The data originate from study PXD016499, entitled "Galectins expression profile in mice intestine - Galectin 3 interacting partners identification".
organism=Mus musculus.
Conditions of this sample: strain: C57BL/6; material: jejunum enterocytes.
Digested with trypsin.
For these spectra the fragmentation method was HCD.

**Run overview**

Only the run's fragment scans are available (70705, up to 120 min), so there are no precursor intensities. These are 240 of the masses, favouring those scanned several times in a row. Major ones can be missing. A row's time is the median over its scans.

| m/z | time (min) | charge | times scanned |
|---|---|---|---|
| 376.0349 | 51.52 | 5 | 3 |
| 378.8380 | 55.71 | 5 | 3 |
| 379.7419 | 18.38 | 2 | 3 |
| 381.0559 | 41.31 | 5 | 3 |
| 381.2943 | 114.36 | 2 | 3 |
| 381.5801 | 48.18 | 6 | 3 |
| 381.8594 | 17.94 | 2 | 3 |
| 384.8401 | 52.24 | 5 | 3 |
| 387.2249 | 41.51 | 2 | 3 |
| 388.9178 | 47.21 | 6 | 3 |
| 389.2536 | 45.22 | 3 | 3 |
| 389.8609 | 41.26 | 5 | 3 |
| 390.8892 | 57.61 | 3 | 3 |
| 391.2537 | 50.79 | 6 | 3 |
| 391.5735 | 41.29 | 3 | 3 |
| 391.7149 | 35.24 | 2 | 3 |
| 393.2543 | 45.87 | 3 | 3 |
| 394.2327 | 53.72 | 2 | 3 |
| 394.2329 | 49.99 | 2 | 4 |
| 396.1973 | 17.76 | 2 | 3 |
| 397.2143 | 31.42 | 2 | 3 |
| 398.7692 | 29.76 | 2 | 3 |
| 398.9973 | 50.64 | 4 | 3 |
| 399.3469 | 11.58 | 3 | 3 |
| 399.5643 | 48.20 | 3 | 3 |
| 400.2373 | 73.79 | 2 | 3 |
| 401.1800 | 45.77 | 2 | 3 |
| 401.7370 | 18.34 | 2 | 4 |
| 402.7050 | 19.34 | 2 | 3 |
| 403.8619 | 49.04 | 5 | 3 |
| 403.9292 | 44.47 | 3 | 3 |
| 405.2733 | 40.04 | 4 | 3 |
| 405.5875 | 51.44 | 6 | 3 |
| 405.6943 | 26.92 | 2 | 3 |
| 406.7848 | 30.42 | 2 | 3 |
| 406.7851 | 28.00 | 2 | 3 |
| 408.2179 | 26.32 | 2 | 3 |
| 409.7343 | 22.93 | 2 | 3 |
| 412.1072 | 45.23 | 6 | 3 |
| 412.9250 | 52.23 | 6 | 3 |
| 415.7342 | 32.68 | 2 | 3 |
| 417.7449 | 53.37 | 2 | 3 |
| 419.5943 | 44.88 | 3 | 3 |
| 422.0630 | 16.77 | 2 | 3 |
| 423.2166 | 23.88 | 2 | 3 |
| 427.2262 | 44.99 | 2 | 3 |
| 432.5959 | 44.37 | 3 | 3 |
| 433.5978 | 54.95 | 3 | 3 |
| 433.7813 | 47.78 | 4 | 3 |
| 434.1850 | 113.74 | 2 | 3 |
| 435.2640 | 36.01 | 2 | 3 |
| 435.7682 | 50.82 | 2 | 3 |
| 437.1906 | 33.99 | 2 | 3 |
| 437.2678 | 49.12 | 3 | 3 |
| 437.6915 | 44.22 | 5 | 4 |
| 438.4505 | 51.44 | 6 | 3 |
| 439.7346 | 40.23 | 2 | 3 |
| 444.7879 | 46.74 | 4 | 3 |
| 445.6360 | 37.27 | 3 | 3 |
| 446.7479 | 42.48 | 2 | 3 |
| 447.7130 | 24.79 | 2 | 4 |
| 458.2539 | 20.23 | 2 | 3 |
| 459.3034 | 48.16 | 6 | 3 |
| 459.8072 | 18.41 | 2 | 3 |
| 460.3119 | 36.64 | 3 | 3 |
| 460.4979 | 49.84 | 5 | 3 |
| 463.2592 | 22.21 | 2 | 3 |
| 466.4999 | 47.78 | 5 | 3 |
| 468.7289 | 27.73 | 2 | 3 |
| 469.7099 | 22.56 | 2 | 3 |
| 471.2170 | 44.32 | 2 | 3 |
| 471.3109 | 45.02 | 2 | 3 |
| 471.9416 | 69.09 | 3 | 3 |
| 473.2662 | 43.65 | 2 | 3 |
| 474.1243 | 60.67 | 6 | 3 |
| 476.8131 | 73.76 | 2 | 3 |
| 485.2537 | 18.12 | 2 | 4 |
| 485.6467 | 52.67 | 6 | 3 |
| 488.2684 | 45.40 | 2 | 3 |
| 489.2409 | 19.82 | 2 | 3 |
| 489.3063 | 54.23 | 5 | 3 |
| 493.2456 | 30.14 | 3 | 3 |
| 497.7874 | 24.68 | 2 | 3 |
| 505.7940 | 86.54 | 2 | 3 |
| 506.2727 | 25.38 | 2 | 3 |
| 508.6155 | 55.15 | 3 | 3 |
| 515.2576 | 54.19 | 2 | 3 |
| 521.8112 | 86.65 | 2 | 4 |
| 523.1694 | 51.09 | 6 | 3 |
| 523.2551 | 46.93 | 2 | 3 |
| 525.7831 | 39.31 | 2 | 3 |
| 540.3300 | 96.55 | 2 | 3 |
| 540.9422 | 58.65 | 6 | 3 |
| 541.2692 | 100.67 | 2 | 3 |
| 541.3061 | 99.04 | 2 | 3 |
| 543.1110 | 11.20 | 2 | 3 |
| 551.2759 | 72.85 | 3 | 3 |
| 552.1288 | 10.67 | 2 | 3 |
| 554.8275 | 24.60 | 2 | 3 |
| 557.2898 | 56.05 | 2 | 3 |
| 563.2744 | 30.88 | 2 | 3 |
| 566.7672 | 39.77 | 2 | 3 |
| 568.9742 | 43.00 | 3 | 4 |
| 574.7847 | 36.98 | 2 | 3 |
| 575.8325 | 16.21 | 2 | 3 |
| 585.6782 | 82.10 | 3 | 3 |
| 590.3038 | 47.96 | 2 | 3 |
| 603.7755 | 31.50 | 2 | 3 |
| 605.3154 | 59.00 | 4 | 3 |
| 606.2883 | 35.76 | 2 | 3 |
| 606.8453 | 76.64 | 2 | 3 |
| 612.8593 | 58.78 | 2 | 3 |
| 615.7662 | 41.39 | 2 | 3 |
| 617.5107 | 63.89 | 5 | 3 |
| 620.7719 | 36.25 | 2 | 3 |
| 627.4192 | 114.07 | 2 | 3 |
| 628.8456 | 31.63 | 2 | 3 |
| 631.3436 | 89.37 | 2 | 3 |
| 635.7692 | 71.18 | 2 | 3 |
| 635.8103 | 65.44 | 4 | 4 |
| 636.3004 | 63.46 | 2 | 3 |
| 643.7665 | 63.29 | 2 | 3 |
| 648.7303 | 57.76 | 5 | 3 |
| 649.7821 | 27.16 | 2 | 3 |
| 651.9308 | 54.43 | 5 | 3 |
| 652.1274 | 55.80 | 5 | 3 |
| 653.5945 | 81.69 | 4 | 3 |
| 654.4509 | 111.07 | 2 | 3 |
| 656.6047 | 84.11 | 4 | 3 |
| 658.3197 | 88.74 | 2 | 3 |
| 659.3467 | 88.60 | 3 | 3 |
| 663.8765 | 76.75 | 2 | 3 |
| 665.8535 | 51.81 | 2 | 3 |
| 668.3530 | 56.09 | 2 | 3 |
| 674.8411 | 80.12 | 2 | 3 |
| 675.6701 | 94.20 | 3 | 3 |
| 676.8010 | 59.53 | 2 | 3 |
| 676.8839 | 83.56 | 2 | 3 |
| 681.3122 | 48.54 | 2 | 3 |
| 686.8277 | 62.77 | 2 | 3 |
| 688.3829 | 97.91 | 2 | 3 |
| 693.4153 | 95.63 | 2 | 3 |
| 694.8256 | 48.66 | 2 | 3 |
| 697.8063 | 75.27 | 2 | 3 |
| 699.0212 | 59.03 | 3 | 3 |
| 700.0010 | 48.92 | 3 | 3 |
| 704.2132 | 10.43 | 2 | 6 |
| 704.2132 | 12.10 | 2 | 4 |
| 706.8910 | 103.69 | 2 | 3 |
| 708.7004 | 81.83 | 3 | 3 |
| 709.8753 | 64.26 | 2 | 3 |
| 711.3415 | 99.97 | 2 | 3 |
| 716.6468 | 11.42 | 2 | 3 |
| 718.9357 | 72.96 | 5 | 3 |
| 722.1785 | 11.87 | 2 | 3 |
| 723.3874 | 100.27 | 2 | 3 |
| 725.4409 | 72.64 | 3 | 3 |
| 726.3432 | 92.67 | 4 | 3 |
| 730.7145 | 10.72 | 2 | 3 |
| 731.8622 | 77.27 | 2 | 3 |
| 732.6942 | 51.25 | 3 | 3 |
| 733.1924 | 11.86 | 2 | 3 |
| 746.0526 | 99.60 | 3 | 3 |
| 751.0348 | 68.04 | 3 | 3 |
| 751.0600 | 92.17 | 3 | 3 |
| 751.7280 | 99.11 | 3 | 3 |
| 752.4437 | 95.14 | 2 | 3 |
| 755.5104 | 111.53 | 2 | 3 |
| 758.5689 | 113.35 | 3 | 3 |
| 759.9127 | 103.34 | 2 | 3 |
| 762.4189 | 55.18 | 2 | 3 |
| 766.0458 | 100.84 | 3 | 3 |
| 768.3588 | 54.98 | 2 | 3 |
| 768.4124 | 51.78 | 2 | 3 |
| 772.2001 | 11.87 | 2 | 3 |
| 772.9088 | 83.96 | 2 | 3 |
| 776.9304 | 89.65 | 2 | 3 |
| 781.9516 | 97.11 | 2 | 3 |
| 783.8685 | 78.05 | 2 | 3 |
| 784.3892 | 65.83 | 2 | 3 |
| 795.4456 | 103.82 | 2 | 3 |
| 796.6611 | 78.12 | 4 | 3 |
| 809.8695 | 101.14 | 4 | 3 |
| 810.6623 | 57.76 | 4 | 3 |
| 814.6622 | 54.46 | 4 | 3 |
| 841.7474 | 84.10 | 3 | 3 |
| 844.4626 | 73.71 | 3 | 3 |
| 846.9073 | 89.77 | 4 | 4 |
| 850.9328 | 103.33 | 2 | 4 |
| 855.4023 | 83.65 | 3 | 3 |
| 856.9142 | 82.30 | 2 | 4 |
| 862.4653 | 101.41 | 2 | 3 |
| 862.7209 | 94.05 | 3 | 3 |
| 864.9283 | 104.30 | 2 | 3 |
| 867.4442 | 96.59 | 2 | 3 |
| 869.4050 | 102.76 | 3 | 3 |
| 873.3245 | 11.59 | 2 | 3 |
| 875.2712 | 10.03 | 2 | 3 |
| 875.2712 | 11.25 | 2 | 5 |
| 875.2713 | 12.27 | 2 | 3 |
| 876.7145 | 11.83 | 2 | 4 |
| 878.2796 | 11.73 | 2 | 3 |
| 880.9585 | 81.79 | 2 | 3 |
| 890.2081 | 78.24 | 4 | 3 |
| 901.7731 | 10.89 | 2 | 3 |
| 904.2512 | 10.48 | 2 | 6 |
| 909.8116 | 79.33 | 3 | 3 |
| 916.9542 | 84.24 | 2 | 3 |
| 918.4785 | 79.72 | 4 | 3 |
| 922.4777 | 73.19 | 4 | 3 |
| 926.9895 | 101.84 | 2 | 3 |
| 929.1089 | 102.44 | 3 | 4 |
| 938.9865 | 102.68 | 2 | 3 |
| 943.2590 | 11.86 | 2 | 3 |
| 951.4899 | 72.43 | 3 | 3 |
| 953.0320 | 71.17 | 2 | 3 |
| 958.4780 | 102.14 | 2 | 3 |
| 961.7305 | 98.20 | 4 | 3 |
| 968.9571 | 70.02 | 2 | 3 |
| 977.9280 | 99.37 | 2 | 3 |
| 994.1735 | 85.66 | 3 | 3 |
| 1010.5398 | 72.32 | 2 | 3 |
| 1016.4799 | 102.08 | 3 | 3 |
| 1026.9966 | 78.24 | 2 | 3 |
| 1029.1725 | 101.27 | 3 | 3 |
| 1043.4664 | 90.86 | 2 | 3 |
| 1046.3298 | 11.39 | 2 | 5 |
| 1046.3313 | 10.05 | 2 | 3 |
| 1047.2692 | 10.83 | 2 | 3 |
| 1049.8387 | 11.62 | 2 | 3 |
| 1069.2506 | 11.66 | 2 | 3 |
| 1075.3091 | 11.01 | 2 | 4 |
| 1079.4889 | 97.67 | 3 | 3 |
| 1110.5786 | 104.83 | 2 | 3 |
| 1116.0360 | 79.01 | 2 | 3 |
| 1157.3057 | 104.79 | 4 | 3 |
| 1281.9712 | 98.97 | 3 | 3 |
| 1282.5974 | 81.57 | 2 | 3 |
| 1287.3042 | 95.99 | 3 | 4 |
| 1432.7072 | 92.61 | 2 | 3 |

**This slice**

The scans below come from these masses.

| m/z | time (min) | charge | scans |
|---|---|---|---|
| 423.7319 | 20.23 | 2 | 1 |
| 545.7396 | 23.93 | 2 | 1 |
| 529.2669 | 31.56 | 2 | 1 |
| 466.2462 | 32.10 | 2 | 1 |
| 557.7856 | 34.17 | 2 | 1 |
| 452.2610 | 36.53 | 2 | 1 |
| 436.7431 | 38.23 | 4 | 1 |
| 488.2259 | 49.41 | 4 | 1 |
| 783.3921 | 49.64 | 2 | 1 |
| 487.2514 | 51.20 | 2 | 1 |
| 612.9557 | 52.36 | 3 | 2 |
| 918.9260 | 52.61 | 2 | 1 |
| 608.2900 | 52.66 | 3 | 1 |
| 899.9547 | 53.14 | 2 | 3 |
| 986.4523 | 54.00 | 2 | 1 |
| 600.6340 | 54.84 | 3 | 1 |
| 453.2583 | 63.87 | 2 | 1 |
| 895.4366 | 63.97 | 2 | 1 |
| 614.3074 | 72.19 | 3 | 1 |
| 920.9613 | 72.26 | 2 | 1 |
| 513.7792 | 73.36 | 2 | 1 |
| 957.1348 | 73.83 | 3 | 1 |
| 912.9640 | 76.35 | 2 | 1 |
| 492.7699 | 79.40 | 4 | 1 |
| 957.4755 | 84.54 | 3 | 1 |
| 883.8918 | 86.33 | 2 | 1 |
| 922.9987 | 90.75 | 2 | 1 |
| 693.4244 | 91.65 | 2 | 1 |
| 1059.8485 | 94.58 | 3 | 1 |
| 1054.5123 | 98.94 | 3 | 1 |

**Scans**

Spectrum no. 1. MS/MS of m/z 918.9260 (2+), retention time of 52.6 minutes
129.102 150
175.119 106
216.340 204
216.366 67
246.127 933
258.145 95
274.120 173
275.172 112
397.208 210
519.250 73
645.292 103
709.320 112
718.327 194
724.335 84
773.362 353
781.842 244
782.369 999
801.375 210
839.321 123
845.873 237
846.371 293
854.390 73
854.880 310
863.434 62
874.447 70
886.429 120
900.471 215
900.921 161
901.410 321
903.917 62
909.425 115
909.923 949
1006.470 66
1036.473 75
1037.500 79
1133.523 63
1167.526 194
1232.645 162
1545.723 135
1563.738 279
ID: C[Carbamidomethyl]IPALDSLKPANEDQK with a calcium ion in place of two protons (+37.947 Da); the site is not settled, weak
Labelled peaks: 782.369 [y14(2+)], 909.923 [parent-H2O(2+)], 246.127 [a2], 773.362 [y14-H2O(2+)], 846.371 [b15(2+) 13C], 1563.738 [y14], 781.842 [b14(2+)], 845.873 [b15(2+)], 801.375 [y7], 274.120 [b2], 129.102 [y1-H2O], 1545.723 [y14-H2O], 275.172 [y2], 258.145 [y2-NH3], 724.335 [b13(2+)], 1036.473 [b9], 519.250 [y4], 1133.523 [b10]

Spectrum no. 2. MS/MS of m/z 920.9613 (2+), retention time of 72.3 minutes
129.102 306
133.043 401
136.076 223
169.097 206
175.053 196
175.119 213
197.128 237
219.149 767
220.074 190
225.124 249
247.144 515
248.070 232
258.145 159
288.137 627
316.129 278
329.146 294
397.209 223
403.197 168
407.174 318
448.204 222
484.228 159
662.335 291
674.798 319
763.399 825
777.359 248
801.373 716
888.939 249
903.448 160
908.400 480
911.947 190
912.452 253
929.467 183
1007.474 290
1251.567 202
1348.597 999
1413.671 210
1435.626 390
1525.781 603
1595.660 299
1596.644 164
ID: [Acetyl]-C[Carbamidomethyl]IPALDSLKPANEDQK, very weak
Labelled peaks: 763.399 [y14(2+)], 801.373 [y7], 288.137 [a2], 1525.781 [y14], 133.043 [immonium C(cam)], 129.102 [y1-H2O], 316.129 [b2], 912.452 [b8], 397.209 [int. PALD], 175.053 [a1], 911.947 [parent-H2O(2+)], 929.467 [y8], 484.228 [b4], 258.145 [y2-NH3]

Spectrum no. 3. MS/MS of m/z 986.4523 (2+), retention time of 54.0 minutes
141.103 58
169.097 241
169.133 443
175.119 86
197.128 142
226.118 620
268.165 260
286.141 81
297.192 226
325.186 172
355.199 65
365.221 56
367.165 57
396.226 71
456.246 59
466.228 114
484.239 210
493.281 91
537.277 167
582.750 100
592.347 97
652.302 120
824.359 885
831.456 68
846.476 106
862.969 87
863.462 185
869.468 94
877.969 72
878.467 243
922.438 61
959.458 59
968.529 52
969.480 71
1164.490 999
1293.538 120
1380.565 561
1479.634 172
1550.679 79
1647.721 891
ID: GAPVPAVSEPQDGDDFQSR, very strong
Labelled peaks: 1164.490 [y10], 1647.721 [y15], 824.359 [y7], 226.118 [b3], 1380.565 [y12], 169.133 [int. PV-CO], 268.165 [int. APV], 169.097 [int. AP], 297.192 [a4], 484.239 [int. PAVSE], 325.186 [b4], 1479.634 [y13], 537.277 [y4], 197.128 [int. PV], 652.302 [y5], 1293.538 [y11], 582.750 [y10(2+)], 592.347 [b7], 493.281 [b6], 175.119 [y1], 1550.679 [y14], 355.199 [int. PAVS], 922.438 [y17(2+)], 141.103 [int. AP-CO], 365.221 [int. APVP]

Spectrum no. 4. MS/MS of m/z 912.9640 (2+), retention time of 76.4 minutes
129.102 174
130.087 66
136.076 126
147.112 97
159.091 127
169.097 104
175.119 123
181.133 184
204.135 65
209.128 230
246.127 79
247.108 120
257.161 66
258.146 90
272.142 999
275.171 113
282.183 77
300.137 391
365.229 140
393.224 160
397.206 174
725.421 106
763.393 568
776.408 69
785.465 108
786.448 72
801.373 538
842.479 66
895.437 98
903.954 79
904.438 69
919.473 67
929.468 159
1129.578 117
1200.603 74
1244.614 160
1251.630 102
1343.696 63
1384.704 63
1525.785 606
ID: [Delta:H(2)C(2)]-C[Carbamidomethyl]IPALDSLKPANEDQK, weak
Labelled peaks: 272.142 [a2], 1525.785 [y14], 763.393 [y14(2+)], 801.373 [y7], 300.137 [b2], 397.206 [int. PALD], 129.102 [y1-H2O], 1244.614 [y11], 929.468 [y8], 1129.578 [y10], 275.171 [y2], 169.097 [int. PA], 147.112 [y1], 258.146 [y2-NH3], 903.954 [parent-H2O(2+)], 282.183 [int. IPA], 904.438 [parent-NH3(2+)], 257.161 [y2-H2O], 130.087 [y1-NH3]

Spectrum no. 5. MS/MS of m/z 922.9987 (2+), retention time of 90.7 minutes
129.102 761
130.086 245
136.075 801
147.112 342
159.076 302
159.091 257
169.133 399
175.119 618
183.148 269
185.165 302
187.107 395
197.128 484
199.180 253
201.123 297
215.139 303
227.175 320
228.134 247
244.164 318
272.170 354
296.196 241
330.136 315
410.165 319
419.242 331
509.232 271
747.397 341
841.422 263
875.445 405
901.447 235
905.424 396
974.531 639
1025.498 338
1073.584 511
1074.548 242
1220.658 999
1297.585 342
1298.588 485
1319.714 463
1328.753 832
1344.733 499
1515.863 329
ID: SAGNPVVFVVQSLSSTPR, very strong
Labelled peaks: 1220.658 [y11], 974.531 [y9], 175.119 [y1], 1073.584 [y10], 1319.714 [y12], 875.445 [y8], 272.170 [y2], 747.397 [y7], 1515.863 [y14], 410.165 [b5-NH3], 330.136 [b4], 159.076 [b2], 509.232 [b6-NH3], 296.196 [int. PVV]

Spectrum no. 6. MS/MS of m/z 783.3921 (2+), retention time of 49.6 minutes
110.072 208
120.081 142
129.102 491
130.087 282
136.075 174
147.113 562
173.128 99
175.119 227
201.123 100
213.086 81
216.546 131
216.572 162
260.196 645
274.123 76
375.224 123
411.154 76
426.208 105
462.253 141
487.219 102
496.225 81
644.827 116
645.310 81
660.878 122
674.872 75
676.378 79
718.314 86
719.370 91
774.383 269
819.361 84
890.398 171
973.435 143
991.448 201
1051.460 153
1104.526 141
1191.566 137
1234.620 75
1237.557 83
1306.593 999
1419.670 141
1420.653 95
ID: [Delta:H(2)C(2)]-QRDYETATLSDIK, moderate
Labelled peaks: 1306.593 [b11], 260.196 [y2], 147.113 [y1], 129.102 [y1-H2O], 130.087 [y1-NH3], 774.383 [parent-H2O(2+)], 991.448 [b8], 136.075 [immonium Y], 890.398 [b7], 973.435 [b8-H2O], 1419.670 [b12], 1104.526 [b9], 462.253 [y4], 1191.566 [b10], 375.224 [y3], 426.208 [b3], 487.219 [b8-H2O(2+)], 201.123 [int. LS], 173.128 [int. LS-CO], 718.314 [b5], 819.361 [b6], 496.225 [b8(2+)], 676.378 [y6]

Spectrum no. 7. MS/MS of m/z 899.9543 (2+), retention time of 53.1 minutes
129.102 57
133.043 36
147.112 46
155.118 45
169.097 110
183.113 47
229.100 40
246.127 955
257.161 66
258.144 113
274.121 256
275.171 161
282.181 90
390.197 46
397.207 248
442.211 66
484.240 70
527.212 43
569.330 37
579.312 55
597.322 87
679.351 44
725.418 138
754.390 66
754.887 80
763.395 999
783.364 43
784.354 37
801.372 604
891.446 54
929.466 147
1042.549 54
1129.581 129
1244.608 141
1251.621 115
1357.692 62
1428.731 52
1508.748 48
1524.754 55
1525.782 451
ID: C[Carbamidomethyl]IPALDSLKPANEDQK, very strong
Labelled peaks: 763.395 [y14(2+)], 246.127 [a2], 801.372 [y7], 1525.782 [y14], 274.121 [b2], 397.207 [int. PALD], 275.171 [y2], 929.466 [y8], 1244.608 [y11], 1129.581 [y10], 258.144 [y2-NH3], 169.097 [int. PA], 282.181 [int. IPA], 597.322 [int. PALDSL], 754.887 [y14-NH3(2+)], 484.240 [int. PALDS], 257.161 [y2-H2O], 442.211 [b4], 754.390 [y14-H2O(2+)], 1357.692 [y12], 129.102 [y1-H2O], 891.446 [parent-NH3(2+)], 1042.549 [y9], 1428.731 [y13], 1508.748 [y14-NH3], 147.112 [y1], 390.197 [y3], 679.351 [y12(2+)], 783.364 [y7-H2O], 527.212 [int. PANED], 133.043 [a1]

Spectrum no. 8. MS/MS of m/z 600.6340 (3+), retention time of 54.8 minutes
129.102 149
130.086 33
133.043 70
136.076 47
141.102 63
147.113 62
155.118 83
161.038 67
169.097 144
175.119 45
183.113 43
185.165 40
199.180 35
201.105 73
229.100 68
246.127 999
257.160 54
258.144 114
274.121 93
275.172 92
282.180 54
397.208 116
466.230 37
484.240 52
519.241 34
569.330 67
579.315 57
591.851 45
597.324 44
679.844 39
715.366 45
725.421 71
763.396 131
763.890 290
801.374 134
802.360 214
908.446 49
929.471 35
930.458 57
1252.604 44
Relative to scan 7, the neutral mass is about 0.99 Da heavier. Shared peaks include that scan's b2, y1 and y2. Moved by the same mass, divided by the ion's charge: that scan's y7 to 802.360, y8 to 930.458, y12(2+) to 679.844, y14(2+) to 763.890.
ID: C[Carbamidomethyl]IPALDSLKPAN[Deamidated]EDQK, strong
Labelled peaks: 246.127 [a2], 763.890 [y14(2+)], 802.360 [y7], 129.102 [y1-H2O], 169.097 [int. PA], 397.208 [int. PALD], 258.144 [y2-NH3], 274.121 [b2], 275.172 [y2], 133.043 [a1], 141.102 [int. PA-CO], 147.113 [y1], 930.458 [y8], 257.160 [y2-H2O], 282.180 [int. IPA], 484.240 [int. PALDS], 715.366 [y13(2+)], 597.324 [int. PALDSL], 679.844 [y12(2+)], 519.241 [y4], 130.086 [y1-NH3]

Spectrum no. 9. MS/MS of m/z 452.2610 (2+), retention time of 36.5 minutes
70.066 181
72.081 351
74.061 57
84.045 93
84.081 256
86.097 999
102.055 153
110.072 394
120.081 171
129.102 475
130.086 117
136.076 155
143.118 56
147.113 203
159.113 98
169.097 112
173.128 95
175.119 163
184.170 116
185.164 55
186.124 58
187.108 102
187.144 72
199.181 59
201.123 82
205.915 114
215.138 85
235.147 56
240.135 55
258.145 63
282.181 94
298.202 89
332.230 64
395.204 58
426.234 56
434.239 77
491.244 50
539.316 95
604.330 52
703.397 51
ID: VSLLSEQK, moderate
Labelled peaks: 86.097 [immonium L/I], 129.102 [y1-H2O], 72.081 [immonium V], 84.081 [immonium K-NH3], 147.113 [y1], 102.055 [immonium E], 130.086 [y1-NH3], 169.097 [b2-H2O], 187.108 [b2], 159.113 [a2], 282.181 [b3-H2O], 84.045 [immonium E-H2O], 258.145 [y2-NH3], 604.330 [y5], 491.244 [y4]

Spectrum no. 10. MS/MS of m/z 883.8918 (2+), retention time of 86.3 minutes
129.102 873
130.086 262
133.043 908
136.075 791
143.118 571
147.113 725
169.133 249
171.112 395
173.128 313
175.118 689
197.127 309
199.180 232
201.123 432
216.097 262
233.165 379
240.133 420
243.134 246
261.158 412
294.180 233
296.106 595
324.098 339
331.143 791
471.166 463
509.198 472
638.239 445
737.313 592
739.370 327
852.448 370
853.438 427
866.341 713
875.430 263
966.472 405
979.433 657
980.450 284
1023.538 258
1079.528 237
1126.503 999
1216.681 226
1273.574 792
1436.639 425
ID: GIC[Carbamidomethyl]YFFIEVEC[Carbamidomethyl]SDK, very strong
Labelled peaks: 1126.503 [y9], 133.043 [immonium C(cam)], 129.102 [y1-H2O], 1273.574 [y10], 136.075 [immonium Y], 331.143 [b3], 147.113 [y1], 866.341 [y7], 979.433 [y8], 296.106 [int. C[Carbamidomethyl]Y-CO], 737.313 [y6], 143.118 [a2], 509.198 [y4], 471.166 [int. C[Carbamidomethyl]YF], 638.239 [y5], 1436.639 [y11], 261.158 [int. FI], 171.112 [b2], 233.165 [int. FI-CO], 324.098 [int. C[Carbamidomethyl]Y], 130.086 [y1-NH3], 243.134 [int. IE]

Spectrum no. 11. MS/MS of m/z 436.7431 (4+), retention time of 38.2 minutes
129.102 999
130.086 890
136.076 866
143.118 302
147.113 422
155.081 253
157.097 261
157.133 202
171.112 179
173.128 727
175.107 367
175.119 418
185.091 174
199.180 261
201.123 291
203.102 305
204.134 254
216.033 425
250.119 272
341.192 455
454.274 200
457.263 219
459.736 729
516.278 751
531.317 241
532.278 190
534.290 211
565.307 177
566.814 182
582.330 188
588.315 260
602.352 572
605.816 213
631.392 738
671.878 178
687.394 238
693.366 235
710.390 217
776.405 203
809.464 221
ID: TTQAPLHSVVQQLHGK, very strong
Labelled peaks: 129.102 [y1-H2O], 130.086 [y1-NH3], 459.736 [b9-NH3(2+)], 341.192 [y3], 147.113 [y1], 175.107 [a2], 203.102 [b2], 204.134 [y2], 693.366 [y6-NH3], 809.464 [y7], 710.390 [y6], 454.274 [y4], 582.330 [y5], 566.814 [y10(2+)], 671.878 [y12(2+)], 565.307 [y5-NH3], 185.091 [b2-H2O]

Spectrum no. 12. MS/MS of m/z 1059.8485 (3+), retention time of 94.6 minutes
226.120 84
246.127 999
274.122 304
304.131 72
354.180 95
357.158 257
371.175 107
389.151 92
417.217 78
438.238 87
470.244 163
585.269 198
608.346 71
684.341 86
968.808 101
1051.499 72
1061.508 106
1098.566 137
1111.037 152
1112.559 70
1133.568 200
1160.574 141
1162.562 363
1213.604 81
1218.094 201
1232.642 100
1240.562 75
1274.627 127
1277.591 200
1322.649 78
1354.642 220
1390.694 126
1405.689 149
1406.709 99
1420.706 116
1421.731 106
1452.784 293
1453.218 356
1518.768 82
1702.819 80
ID: C[Carbamidomethyl]LPVC[Carbamidomethyl]IDVGTDNMALLKDPFYM[Oxidation]GLYQK, strong
Labelled peaks: 246.127 [a2], 1162.562 [y9], 274.122 [b2], 357.158 [int. PVC[Carbamidomethyl]], 1354.642 [y23(2+)], 1218.094 [y21(2+)], 1277.591 [y10], 585.269 [int. PVC[Carbamidomethyl]ID], 470.244 [b4], 1111.037 [y19(2+)], 1405.689 [y11], 1160.574 [y20(2+)], 1098.566 [y9-CH4SO], 1274.627 [y22(2+)], 371.175 [b3], 968.808 [y25(3+)], 389.151 [int. C[Carbamidomethyl]ID], 438.238 [y3], 684.341 [int. PVC[Carbamidomethyl]IDV], 1518.768 [y12], 1322.649 [y23-CH4SO(2+)], 608.346 [y5]

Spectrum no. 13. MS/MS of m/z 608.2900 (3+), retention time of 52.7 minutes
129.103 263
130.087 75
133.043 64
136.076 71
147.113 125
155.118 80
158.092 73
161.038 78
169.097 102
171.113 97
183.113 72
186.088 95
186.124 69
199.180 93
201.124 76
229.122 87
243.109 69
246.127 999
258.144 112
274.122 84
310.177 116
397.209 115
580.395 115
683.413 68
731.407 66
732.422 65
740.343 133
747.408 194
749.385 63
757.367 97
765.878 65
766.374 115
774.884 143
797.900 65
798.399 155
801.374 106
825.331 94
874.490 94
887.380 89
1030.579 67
ID: C[Carbamidomethyl]IPALDSLKPANEDQK plus an aluminium ion in place of three protons (+23.958 Da), site not determined, weak
Labelled peaks: 246.127 [a2], 129.103 [y1-H2O], 147.113 [y1], 397.209 [int. PALD], 766.374 [y14-H2O(2+)], 258.144 [y2-NH3], 757.367 [b7], 825.331 [y7], 274.122 [b2], 130.087 [y1-NH3], 133.043 [a1]

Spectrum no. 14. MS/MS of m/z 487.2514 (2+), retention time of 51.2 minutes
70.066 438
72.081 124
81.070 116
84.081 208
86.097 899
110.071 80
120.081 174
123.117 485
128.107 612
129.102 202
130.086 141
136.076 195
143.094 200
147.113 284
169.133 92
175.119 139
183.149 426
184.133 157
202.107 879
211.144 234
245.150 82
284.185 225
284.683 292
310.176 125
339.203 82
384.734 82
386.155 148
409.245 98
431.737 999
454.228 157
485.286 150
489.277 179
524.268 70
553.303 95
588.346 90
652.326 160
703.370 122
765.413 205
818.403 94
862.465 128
ID: [Acetyl]-IDDVVNTR, moderate
Labelled peaks: 86.097 [immonium L/I], 128.107 [a1], 489.277 [y4], 386.155 [b3], 175.119 [y1], 72.081 [immonium V], 703.370 [y6], 818.403 [y7], 588.346 [y5]

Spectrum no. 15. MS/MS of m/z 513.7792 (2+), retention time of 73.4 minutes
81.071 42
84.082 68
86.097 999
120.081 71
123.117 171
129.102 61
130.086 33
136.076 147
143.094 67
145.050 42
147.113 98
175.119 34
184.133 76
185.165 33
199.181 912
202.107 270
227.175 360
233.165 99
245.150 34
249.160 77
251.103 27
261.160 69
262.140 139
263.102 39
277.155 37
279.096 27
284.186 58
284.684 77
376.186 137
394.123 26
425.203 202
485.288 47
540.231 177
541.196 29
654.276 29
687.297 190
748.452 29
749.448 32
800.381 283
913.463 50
ID: LLLFDYDK, very strong
Labelled peaks: 86.097 [immonium L/I], 199.181 [a2], 227.175 [b2], 800.381 [y6], 425.203 [y3], 687.297 [y5], 540.231 [y4], 136.076 [immonium Y], 262.140 [y2], 376.186 [int. LFD], 233.165 [int. LF-CO], 147.113 [y1], 120.081 [immonium F], 261.160 [int. LF], 84.082 [immonium K-NH3], 129.102 [y1-H2O], 913.463 [y7], 263.102 [int. FD], 130.086 [y1-NH3], 541.196 [int. FDYD], 279.096 [int. DY], 251.103 [int. DY-CO], 394.123 [int. DYD]

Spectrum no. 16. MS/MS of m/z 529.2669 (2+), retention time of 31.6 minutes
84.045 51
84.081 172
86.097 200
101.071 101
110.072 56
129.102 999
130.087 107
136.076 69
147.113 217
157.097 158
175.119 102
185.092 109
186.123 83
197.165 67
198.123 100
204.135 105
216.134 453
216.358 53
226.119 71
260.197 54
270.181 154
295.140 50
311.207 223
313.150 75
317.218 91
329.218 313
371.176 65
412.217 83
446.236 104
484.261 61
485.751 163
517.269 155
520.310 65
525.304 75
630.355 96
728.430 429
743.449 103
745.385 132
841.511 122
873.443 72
ID: SPQDLAAAER, very strong
Labelled peaks: 86.097 [immonium L/I], 485.751 [y9(2+)], 157.097 [a2], 517.269 [y5], 745.385 [y7], 185.092 [b2], 446.236 [y4], 175.119 [y1], 101.071 [immonium Q], 630.355 [y6], 313.150 [b3], 873.443 [y8], 84.045 [immonium E-H2O], 295.140 [b3-H2O]

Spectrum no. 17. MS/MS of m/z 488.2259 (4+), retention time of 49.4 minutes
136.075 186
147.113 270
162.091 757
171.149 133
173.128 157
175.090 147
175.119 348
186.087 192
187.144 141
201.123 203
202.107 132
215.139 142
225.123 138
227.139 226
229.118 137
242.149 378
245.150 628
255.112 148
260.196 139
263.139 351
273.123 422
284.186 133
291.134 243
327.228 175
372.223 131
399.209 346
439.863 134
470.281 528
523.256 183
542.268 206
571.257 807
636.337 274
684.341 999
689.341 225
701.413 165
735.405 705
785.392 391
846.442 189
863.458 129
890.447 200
ID: VEHM[Oxidation]NASLDTFFHETR, strong
Labelled peaks: 175.119 [y1], 689.341 [y5], 542.268 [y4], 201.123 [a2], 229.118 [b2]

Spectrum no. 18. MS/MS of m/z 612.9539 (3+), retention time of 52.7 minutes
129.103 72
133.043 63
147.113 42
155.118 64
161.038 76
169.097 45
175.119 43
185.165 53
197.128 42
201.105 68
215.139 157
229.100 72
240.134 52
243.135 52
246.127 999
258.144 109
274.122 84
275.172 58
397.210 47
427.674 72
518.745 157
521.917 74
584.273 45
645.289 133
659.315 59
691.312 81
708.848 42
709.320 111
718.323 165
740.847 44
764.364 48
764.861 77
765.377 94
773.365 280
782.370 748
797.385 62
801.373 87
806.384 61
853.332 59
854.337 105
ID: C[Carbamidomethyl]IPALDSLKPANEDQK and a calcium ion in place of two protons (+37.947 Da), position not fixed by the fragments, weak
Labelled peaks: 246.127 [a2], 782.370 [y14(2+)], 773.365 [y14-H2O(2+)], 518.745 [b9(2+)], 258.144 [y2-NH3], 801.373 [y7], 274.122 [b2], 521.917 [y14(3+)], 129.103 [y1-H2O], 133.043 [a1], 275.172 [y2], 169.097 [int. PA], 147.113 [y1]

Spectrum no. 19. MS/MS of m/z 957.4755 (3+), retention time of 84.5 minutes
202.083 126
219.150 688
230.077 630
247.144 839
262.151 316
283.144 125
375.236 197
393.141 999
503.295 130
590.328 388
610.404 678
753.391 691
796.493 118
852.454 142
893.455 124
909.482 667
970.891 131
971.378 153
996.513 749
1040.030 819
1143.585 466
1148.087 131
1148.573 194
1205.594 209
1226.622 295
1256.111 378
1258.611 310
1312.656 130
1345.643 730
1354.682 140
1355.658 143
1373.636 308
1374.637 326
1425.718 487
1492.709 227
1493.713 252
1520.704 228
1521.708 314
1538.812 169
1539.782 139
ID: VFLTDTDPSENLIAQGEDEWPPLRK, strong
Labelled peaks: 247.144 [b2], 1040.030 [y18(2+)], 219.150 [a2], 610.404 [y5], 1425.718 [y12], 1256.111 [y22(2+)], 1226.622 [y10], 1205.594 [y21(2+)], 1538.812 [y13], 1354.682 [y11], 1148.087 [y20(2+)], 1312.656 [y23(2+)], 796.493 [y6]

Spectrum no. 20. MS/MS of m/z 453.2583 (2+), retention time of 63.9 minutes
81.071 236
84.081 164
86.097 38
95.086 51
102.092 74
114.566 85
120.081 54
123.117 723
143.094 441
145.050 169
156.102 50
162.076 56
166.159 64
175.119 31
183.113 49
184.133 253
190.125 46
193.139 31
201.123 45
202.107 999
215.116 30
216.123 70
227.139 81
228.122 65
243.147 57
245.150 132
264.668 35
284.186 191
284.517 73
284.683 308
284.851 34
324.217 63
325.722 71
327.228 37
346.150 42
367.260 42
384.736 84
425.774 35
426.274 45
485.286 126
ID: EVEFLLR, weak
Labelled peaks: 120.081 [immonium F], 201.123 [a2], 86.097 [immonium L/I], 175.119 [y1]

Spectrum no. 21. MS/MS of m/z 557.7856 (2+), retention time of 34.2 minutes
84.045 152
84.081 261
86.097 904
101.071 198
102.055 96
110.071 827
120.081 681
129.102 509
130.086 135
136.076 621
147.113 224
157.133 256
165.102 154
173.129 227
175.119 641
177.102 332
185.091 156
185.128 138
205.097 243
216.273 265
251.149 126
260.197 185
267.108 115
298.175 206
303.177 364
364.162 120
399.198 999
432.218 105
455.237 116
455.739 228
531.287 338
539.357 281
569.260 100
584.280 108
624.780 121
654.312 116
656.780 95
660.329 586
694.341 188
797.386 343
ID: GFLHEVEQR, very strong
Labelled peaks: 399.198 [y6(2+)], 86.097 [immonium L/I], 110.071 [immonium H], 120.081 [immonium F], 175.119 [y1], 660.329 [y5], 303.177 [y2], 797.386 [y6], 531.287 [y4], 177.102 [a2], 205.097 [b2], 455.739 [y7(2+)], 101.071 [immonium Q], 84.045 [immonium E-H2O], 251.149 [int. LH], 455.237 [b4], 267.108 [int. HE], 584.280 [b5], 432.218 [y3], 102.055 [immonium E]

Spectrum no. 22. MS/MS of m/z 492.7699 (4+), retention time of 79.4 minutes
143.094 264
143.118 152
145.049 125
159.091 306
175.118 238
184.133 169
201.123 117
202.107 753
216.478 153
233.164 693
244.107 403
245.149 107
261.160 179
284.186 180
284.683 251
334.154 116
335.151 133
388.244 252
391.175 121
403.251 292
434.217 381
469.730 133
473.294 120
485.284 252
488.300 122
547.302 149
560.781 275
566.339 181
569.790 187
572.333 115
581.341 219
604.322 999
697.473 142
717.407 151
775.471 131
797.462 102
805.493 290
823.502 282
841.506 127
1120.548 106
ID: KEDHVLESLSLLGLVC[Carbamidomethyl]R, very strong
Labelled peaks: 604.322 [y5], 434.217 [y3], 560.781 [b10-H2O(2+)], 175.118 [y1], 569.790 [b10(2+)], 717.407 [y6], 547.302 [y4], 469.730 [b8(2+)], 335.151 [y2]

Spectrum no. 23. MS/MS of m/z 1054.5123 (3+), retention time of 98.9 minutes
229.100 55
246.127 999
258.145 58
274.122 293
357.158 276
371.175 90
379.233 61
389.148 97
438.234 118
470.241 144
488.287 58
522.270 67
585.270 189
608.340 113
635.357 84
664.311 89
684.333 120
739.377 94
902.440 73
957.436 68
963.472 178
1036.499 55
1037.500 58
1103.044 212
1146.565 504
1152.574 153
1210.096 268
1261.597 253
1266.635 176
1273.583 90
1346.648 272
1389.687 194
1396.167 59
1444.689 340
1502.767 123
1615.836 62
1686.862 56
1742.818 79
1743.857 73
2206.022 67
Relative to scan 12, the neutral mass is about 16.01 Da lighter. The peaks in common include scan 12's b2, b3, b4, y3 and y5. Shifted by that mass, divided by the ion's charge: scan 12's y9 to 1146.565, y10 to 1261.597, y11 to 1389.687, y12 to 1502.767, y19(2+) to 1103.044.
ID: C[Carbamidomethyl]LPVC[Carbamidomethyl]IDVGTDNMALLKDPFYMGLYQK, very strong
Labelled peaks: 246.127 [a2], 1146.565 [y9], 1444.689 [y25(2+)], 274.122 [b2], 357.158 [int. PVC[Carbamidomethyl]], 1346.648 [y23(2+)], 1210.096 [y21(2+)], 1261.597 [y10], 1103.044 [y19(2+)], 1389.687 [y11], 585.270 [int. PVC[Carbamidomethyl]ID], 963.472 [y25(3+)], 1266.635 [y22(2+)], 1152.574 [y20(2+)], 470.241 [b4], 1502.767 [y12], 438.234 [y3], 608.340 [y5], 389.148 [int. C[Carbamidomethyl]ID], 739.377 [y6], 371.175 [b3], 902.440 [y7], 957.436 [b8], 1615.836 [y13], 1396.167 [y24(2+)], 258.145 [y2-NH3], 1686.862 [y14]

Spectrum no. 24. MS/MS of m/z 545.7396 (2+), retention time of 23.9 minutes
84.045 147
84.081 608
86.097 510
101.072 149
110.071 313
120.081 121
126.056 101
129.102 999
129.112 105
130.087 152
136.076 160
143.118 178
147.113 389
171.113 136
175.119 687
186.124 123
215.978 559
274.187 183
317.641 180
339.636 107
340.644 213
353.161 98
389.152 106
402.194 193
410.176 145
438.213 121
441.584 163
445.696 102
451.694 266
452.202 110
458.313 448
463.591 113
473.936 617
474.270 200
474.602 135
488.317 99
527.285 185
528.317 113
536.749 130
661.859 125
ID: no peptide assigned

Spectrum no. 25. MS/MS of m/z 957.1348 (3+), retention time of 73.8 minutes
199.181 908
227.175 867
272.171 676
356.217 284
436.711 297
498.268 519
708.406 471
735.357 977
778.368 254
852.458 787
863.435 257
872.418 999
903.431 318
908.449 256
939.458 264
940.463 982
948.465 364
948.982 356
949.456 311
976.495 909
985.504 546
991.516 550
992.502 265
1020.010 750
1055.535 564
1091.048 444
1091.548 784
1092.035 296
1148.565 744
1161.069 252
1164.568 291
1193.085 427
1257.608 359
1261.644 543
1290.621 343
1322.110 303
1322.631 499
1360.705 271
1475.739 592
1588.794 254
ID: ILEEGM[Oxidation]AASPEHIDVIYLHGYGWPR, very strong
Labelled peaks: 872.418 [y7], 735.357 [y6], 976.495 [y16(2+)], 199.181 [a2], 227.175 [b2], 1091.548 [y19(2+) 13C], 1020.010 [y17(2+)], 1148.565 [y9], 272.171 [y2], 1475.739 [y12], 1055.535 [y18(2+)], 985.504 [y8], 1261.644 [y10], 1091.048 [y19(2+)], 1193.085 [y21(2+)], 1257.608 [y22(2+)], 1290.621 [b23-H2O(2+)], 1322.110 [y23(2+)], 436.711 [y7(2+)], 1164.568 [y20(2+)], 356.217 [b3], 1360.705 [y11], 863.435 [y14(2+)], 1161.069 [y21-CH4SO(2+)]

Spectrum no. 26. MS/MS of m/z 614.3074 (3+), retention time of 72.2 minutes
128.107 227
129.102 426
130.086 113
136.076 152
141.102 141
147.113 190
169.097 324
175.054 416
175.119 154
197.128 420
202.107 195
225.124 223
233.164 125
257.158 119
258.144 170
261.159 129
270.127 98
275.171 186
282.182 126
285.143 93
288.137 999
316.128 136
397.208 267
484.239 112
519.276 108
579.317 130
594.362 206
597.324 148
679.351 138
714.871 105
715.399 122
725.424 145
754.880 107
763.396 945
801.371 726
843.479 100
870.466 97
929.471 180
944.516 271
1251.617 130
ID: [Acetyl]-C[Carbamidomethyl]IPALDSLKPANEDQK, very weak
Labelled peaks: 288.137 [a2], 763.396 [y14(2+)], 801.371 [y7], 129.102 [y1-H2O], 175.054 [a1], 169.097 [int. PA], 397.208 [int. PALD], 147.113 [y1], 275.171 [y2], 929.471 [y8], 258.144 [y2-NH3], 597.324 [int. PALDSL], 141.102 [int. PA-CO], 679.351 [y12(2+)], 316.128 [b2], 282.182 [int. IPA], 257.158 [y2-H2O], 130.086 [y1-NH3], 484.239 [int. PALDS], 754.880 [y14-NH3(2+)], 714.871 [y13(2+)]

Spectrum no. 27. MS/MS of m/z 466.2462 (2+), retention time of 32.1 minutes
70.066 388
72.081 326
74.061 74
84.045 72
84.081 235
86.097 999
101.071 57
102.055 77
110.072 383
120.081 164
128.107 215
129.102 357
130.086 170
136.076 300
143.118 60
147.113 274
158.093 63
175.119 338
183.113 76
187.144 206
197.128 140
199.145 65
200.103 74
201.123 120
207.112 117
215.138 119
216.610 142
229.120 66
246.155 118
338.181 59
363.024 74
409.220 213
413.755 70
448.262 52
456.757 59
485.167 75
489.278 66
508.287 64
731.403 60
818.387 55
ID: IDDVVNTR, strong
Labelled peaks: 86.097 [immonium L/I], 175.119 [y1], 72.081 [immonium V], 201.123 [a2], 74.061 [immonium T], 229.120 [b2], 489.278 [y4], 158.093 [y1-NH3], 818.387 [y7]

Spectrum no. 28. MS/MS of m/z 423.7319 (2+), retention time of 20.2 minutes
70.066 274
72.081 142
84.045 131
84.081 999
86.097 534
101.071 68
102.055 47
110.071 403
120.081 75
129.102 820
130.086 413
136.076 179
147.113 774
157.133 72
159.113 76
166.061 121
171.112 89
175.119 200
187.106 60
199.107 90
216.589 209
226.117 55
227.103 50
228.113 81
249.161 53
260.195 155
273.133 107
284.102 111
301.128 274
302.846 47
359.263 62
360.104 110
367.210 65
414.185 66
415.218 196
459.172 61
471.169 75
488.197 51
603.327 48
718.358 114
ID: KDEDVLK, very strong
Labelled peaks: 84.081 [immonium K-NH3], 129.102 [y1-H2O], 147.113 [y1], 86.097 [immonium L/I], 130.086 [y1-NH3], 415.218 [parent-NH3(2+)], 260.195 [y2], 72.081 [immonium V], 84.045 [immonium E-H2O], 718.358 [y6], 360.104 [int. DED], 471.169 [b4-NH3], 359.263 [y3], 459.172 [int. DEDV], 226.117 [b2-H2O], 488.197 [b4], 227.103 [b2-NH3], 603.327 [y5], 102.055 [immonium E]

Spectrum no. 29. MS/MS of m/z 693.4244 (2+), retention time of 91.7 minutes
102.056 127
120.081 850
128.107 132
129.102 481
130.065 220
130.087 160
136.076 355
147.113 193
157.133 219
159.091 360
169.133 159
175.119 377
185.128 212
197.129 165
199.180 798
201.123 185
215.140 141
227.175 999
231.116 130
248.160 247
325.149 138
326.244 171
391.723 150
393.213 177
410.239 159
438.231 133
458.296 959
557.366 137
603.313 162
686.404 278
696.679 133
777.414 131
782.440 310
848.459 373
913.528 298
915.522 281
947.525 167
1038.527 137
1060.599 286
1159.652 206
ID: ILVFNIEVPITK, very strong
Labelled peaks: 227.175 [b2], 458.296 [y4], 120.081 [immonium F], 199.180 [a2], 129.102 [y1-H2O], 913.528 [y8], 1060.599 [y9], 686.404 [y6], 248.160 [y2], 147.113 [y1], 326.244 [b3], 197.129 [int. VP], 130.087 [y1-NH3], 169.133 [int. VP-CO], 215.140 [int. IT], 557.366 [y5], 102.056 [immonium E]

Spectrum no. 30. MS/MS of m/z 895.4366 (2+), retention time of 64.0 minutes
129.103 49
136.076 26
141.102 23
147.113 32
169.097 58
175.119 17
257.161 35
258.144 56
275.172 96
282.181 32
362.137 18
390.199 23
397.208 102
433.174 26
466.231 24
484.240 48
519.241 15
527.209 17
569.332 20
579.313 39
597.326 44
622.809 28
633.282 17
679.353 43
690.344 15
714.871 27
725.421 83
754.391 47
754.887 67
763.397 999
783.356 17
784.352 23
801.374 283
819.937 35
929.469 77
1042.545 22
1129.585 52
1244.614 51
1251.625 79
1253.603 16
Relative to scan 7, the neutral mass is about 9.04 Da lighter. The peaks in common include that scan's y3, y7, y8, y9, y10, y11, y12(2+) and y14(2+). Shifted by that mass: that scan's b4 to 433.174.
ID: C[Trioxidation]IPALDSLKPANEDQK, strong
Labelled peaks: 763.397 [y14(2+)], 801.374 [y7], 397.208 [int. PALD], 275.172 [y2], 929.469 [y8], 754.887 [y14-NH3(2+)], 169.097 [int. PA], 258.144 [y2-NH3], 1129.585 [y10], 1244.614 [y11], 129.103 [y1-H2O], 484.240 [int. PALDS], 754.391 [y14-H2O(2+)], 597.326 [int. PALDSL], 679.353 [y12(2+)], 819.937 [y15(2+)], 257.161 [y2-H2O], 282.181 [int. IPA], 147.113 [y1], 622.809 [y11(2+)], 714.871 [y13(2+)], 433.174 [b4], 784.352 [y7-NH3], 390.199 [y3], 141.102 [int. PA-CO], 1042.545 [y9], 362.137 [b3], 527.209 [int. PANED], 783.356 [y7-H2O], 633.282 [y5], 519.241 [y4]

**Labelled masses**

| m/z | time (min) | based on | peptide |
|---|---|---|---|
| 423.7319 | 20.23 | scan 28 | KDEDVLK |
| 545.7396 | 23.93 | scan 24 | no label |
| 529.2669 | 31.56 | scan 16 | SPQDLAAAER |
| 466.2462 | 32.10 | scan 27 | IDDVVNTR |
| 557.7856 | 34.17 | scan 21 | GFLHEVEQR |
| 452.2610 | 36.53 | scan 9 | VSLLSEQK (uncertain) |
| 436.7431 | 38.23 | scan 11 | TTQAPLHSVVQQLHGK |
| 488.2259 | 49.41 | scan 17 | VEHM[Oxidation]NASLDTFFHETR |
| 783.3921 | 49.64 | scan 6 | [Delta:H(2)C(2)]-QRDYETATLSDIK (uncertain) |
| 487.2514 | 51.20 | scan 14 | [Acetyl]-IDDVVNTR (uncertain) |
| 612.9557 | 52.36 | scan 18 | C[Carbamidomethyl]IPALDSLKPANEDQK, carrying a calcium ion in place of two protons (+37.947 Da) at an undetermined site (only a guess) |
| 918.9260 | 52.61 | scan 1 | C[Carbamidomethyl]IPALDSLKPANEDQK plus a calcium ion in place of two protons (+37.947 Da), site not determined (only a guess) |
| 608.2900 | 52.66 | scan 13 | C[Carbamidomethyl]IPALDSLKPANEDQK plus an aluminium ion in place of three protons (+23.958 Da), site not determined (only a guess) |
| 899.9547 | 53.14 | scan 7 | C[Carbamidomethyl]IPALDSLKPANEDQK |
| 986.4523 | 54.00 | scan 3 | GAPVPAVSEPQDGDDFQSR |
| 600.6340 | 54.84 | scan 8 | C[Carbamidomethyl]IPALDSLKPAN[Deamidated]EDQK |
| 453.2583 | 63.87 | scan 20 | EVEFLLR (uncertain) |
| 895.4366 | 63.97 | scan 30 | C[Trioxidation]IPALDSLKPANEDQK |
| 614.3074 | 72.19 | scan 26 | [Acetyl]-C[Carbamidomethyl]IPALDSLKPANEDQK (only a guess) |
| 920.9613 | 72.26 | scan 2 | [Acetyl]-C[Carbamidomethyl]IPALDSLKPANEDQK (only a guess) |
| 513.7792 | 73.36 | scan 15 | LLLFDYDK |
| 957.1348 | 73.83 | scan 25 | ILEEGM[Oxidation]AASPEHIDVIYLHGYGWPR |
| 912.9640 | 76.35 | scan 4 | [Delta:H(2)C(2)]-C[Carbamidomethyl]IPALDSLKPANEDQK (only a guess) |
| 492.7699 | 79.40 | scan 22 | KEDHVLESLSLLGLVC[Carbamidomethyl]R |
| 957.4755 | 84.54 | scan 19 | VFLTDTDPSENLIAQGEDEWPPLRK |
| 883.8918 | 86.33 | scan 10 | GIC[Carbamidomethyl]YFFIEVEC[Carbamidomethyl]SDK |
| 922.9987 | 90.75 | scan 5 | SAGNPVVFVVQSLSSTPR |
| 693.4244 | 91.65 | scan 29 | ILVFNIEVPITK |
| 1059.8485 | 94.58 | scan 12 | C[Carbamidomethyl]LPVC[Carbamidomethyl]IDVGTDNMALLKDPFYM[Oxidation]GLYQK |
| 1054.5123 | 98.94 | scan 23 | C[Carbamidomethyl]LPVC[Carbamidomethyl]IDVGTDNMALLKDPFYMGLYQK |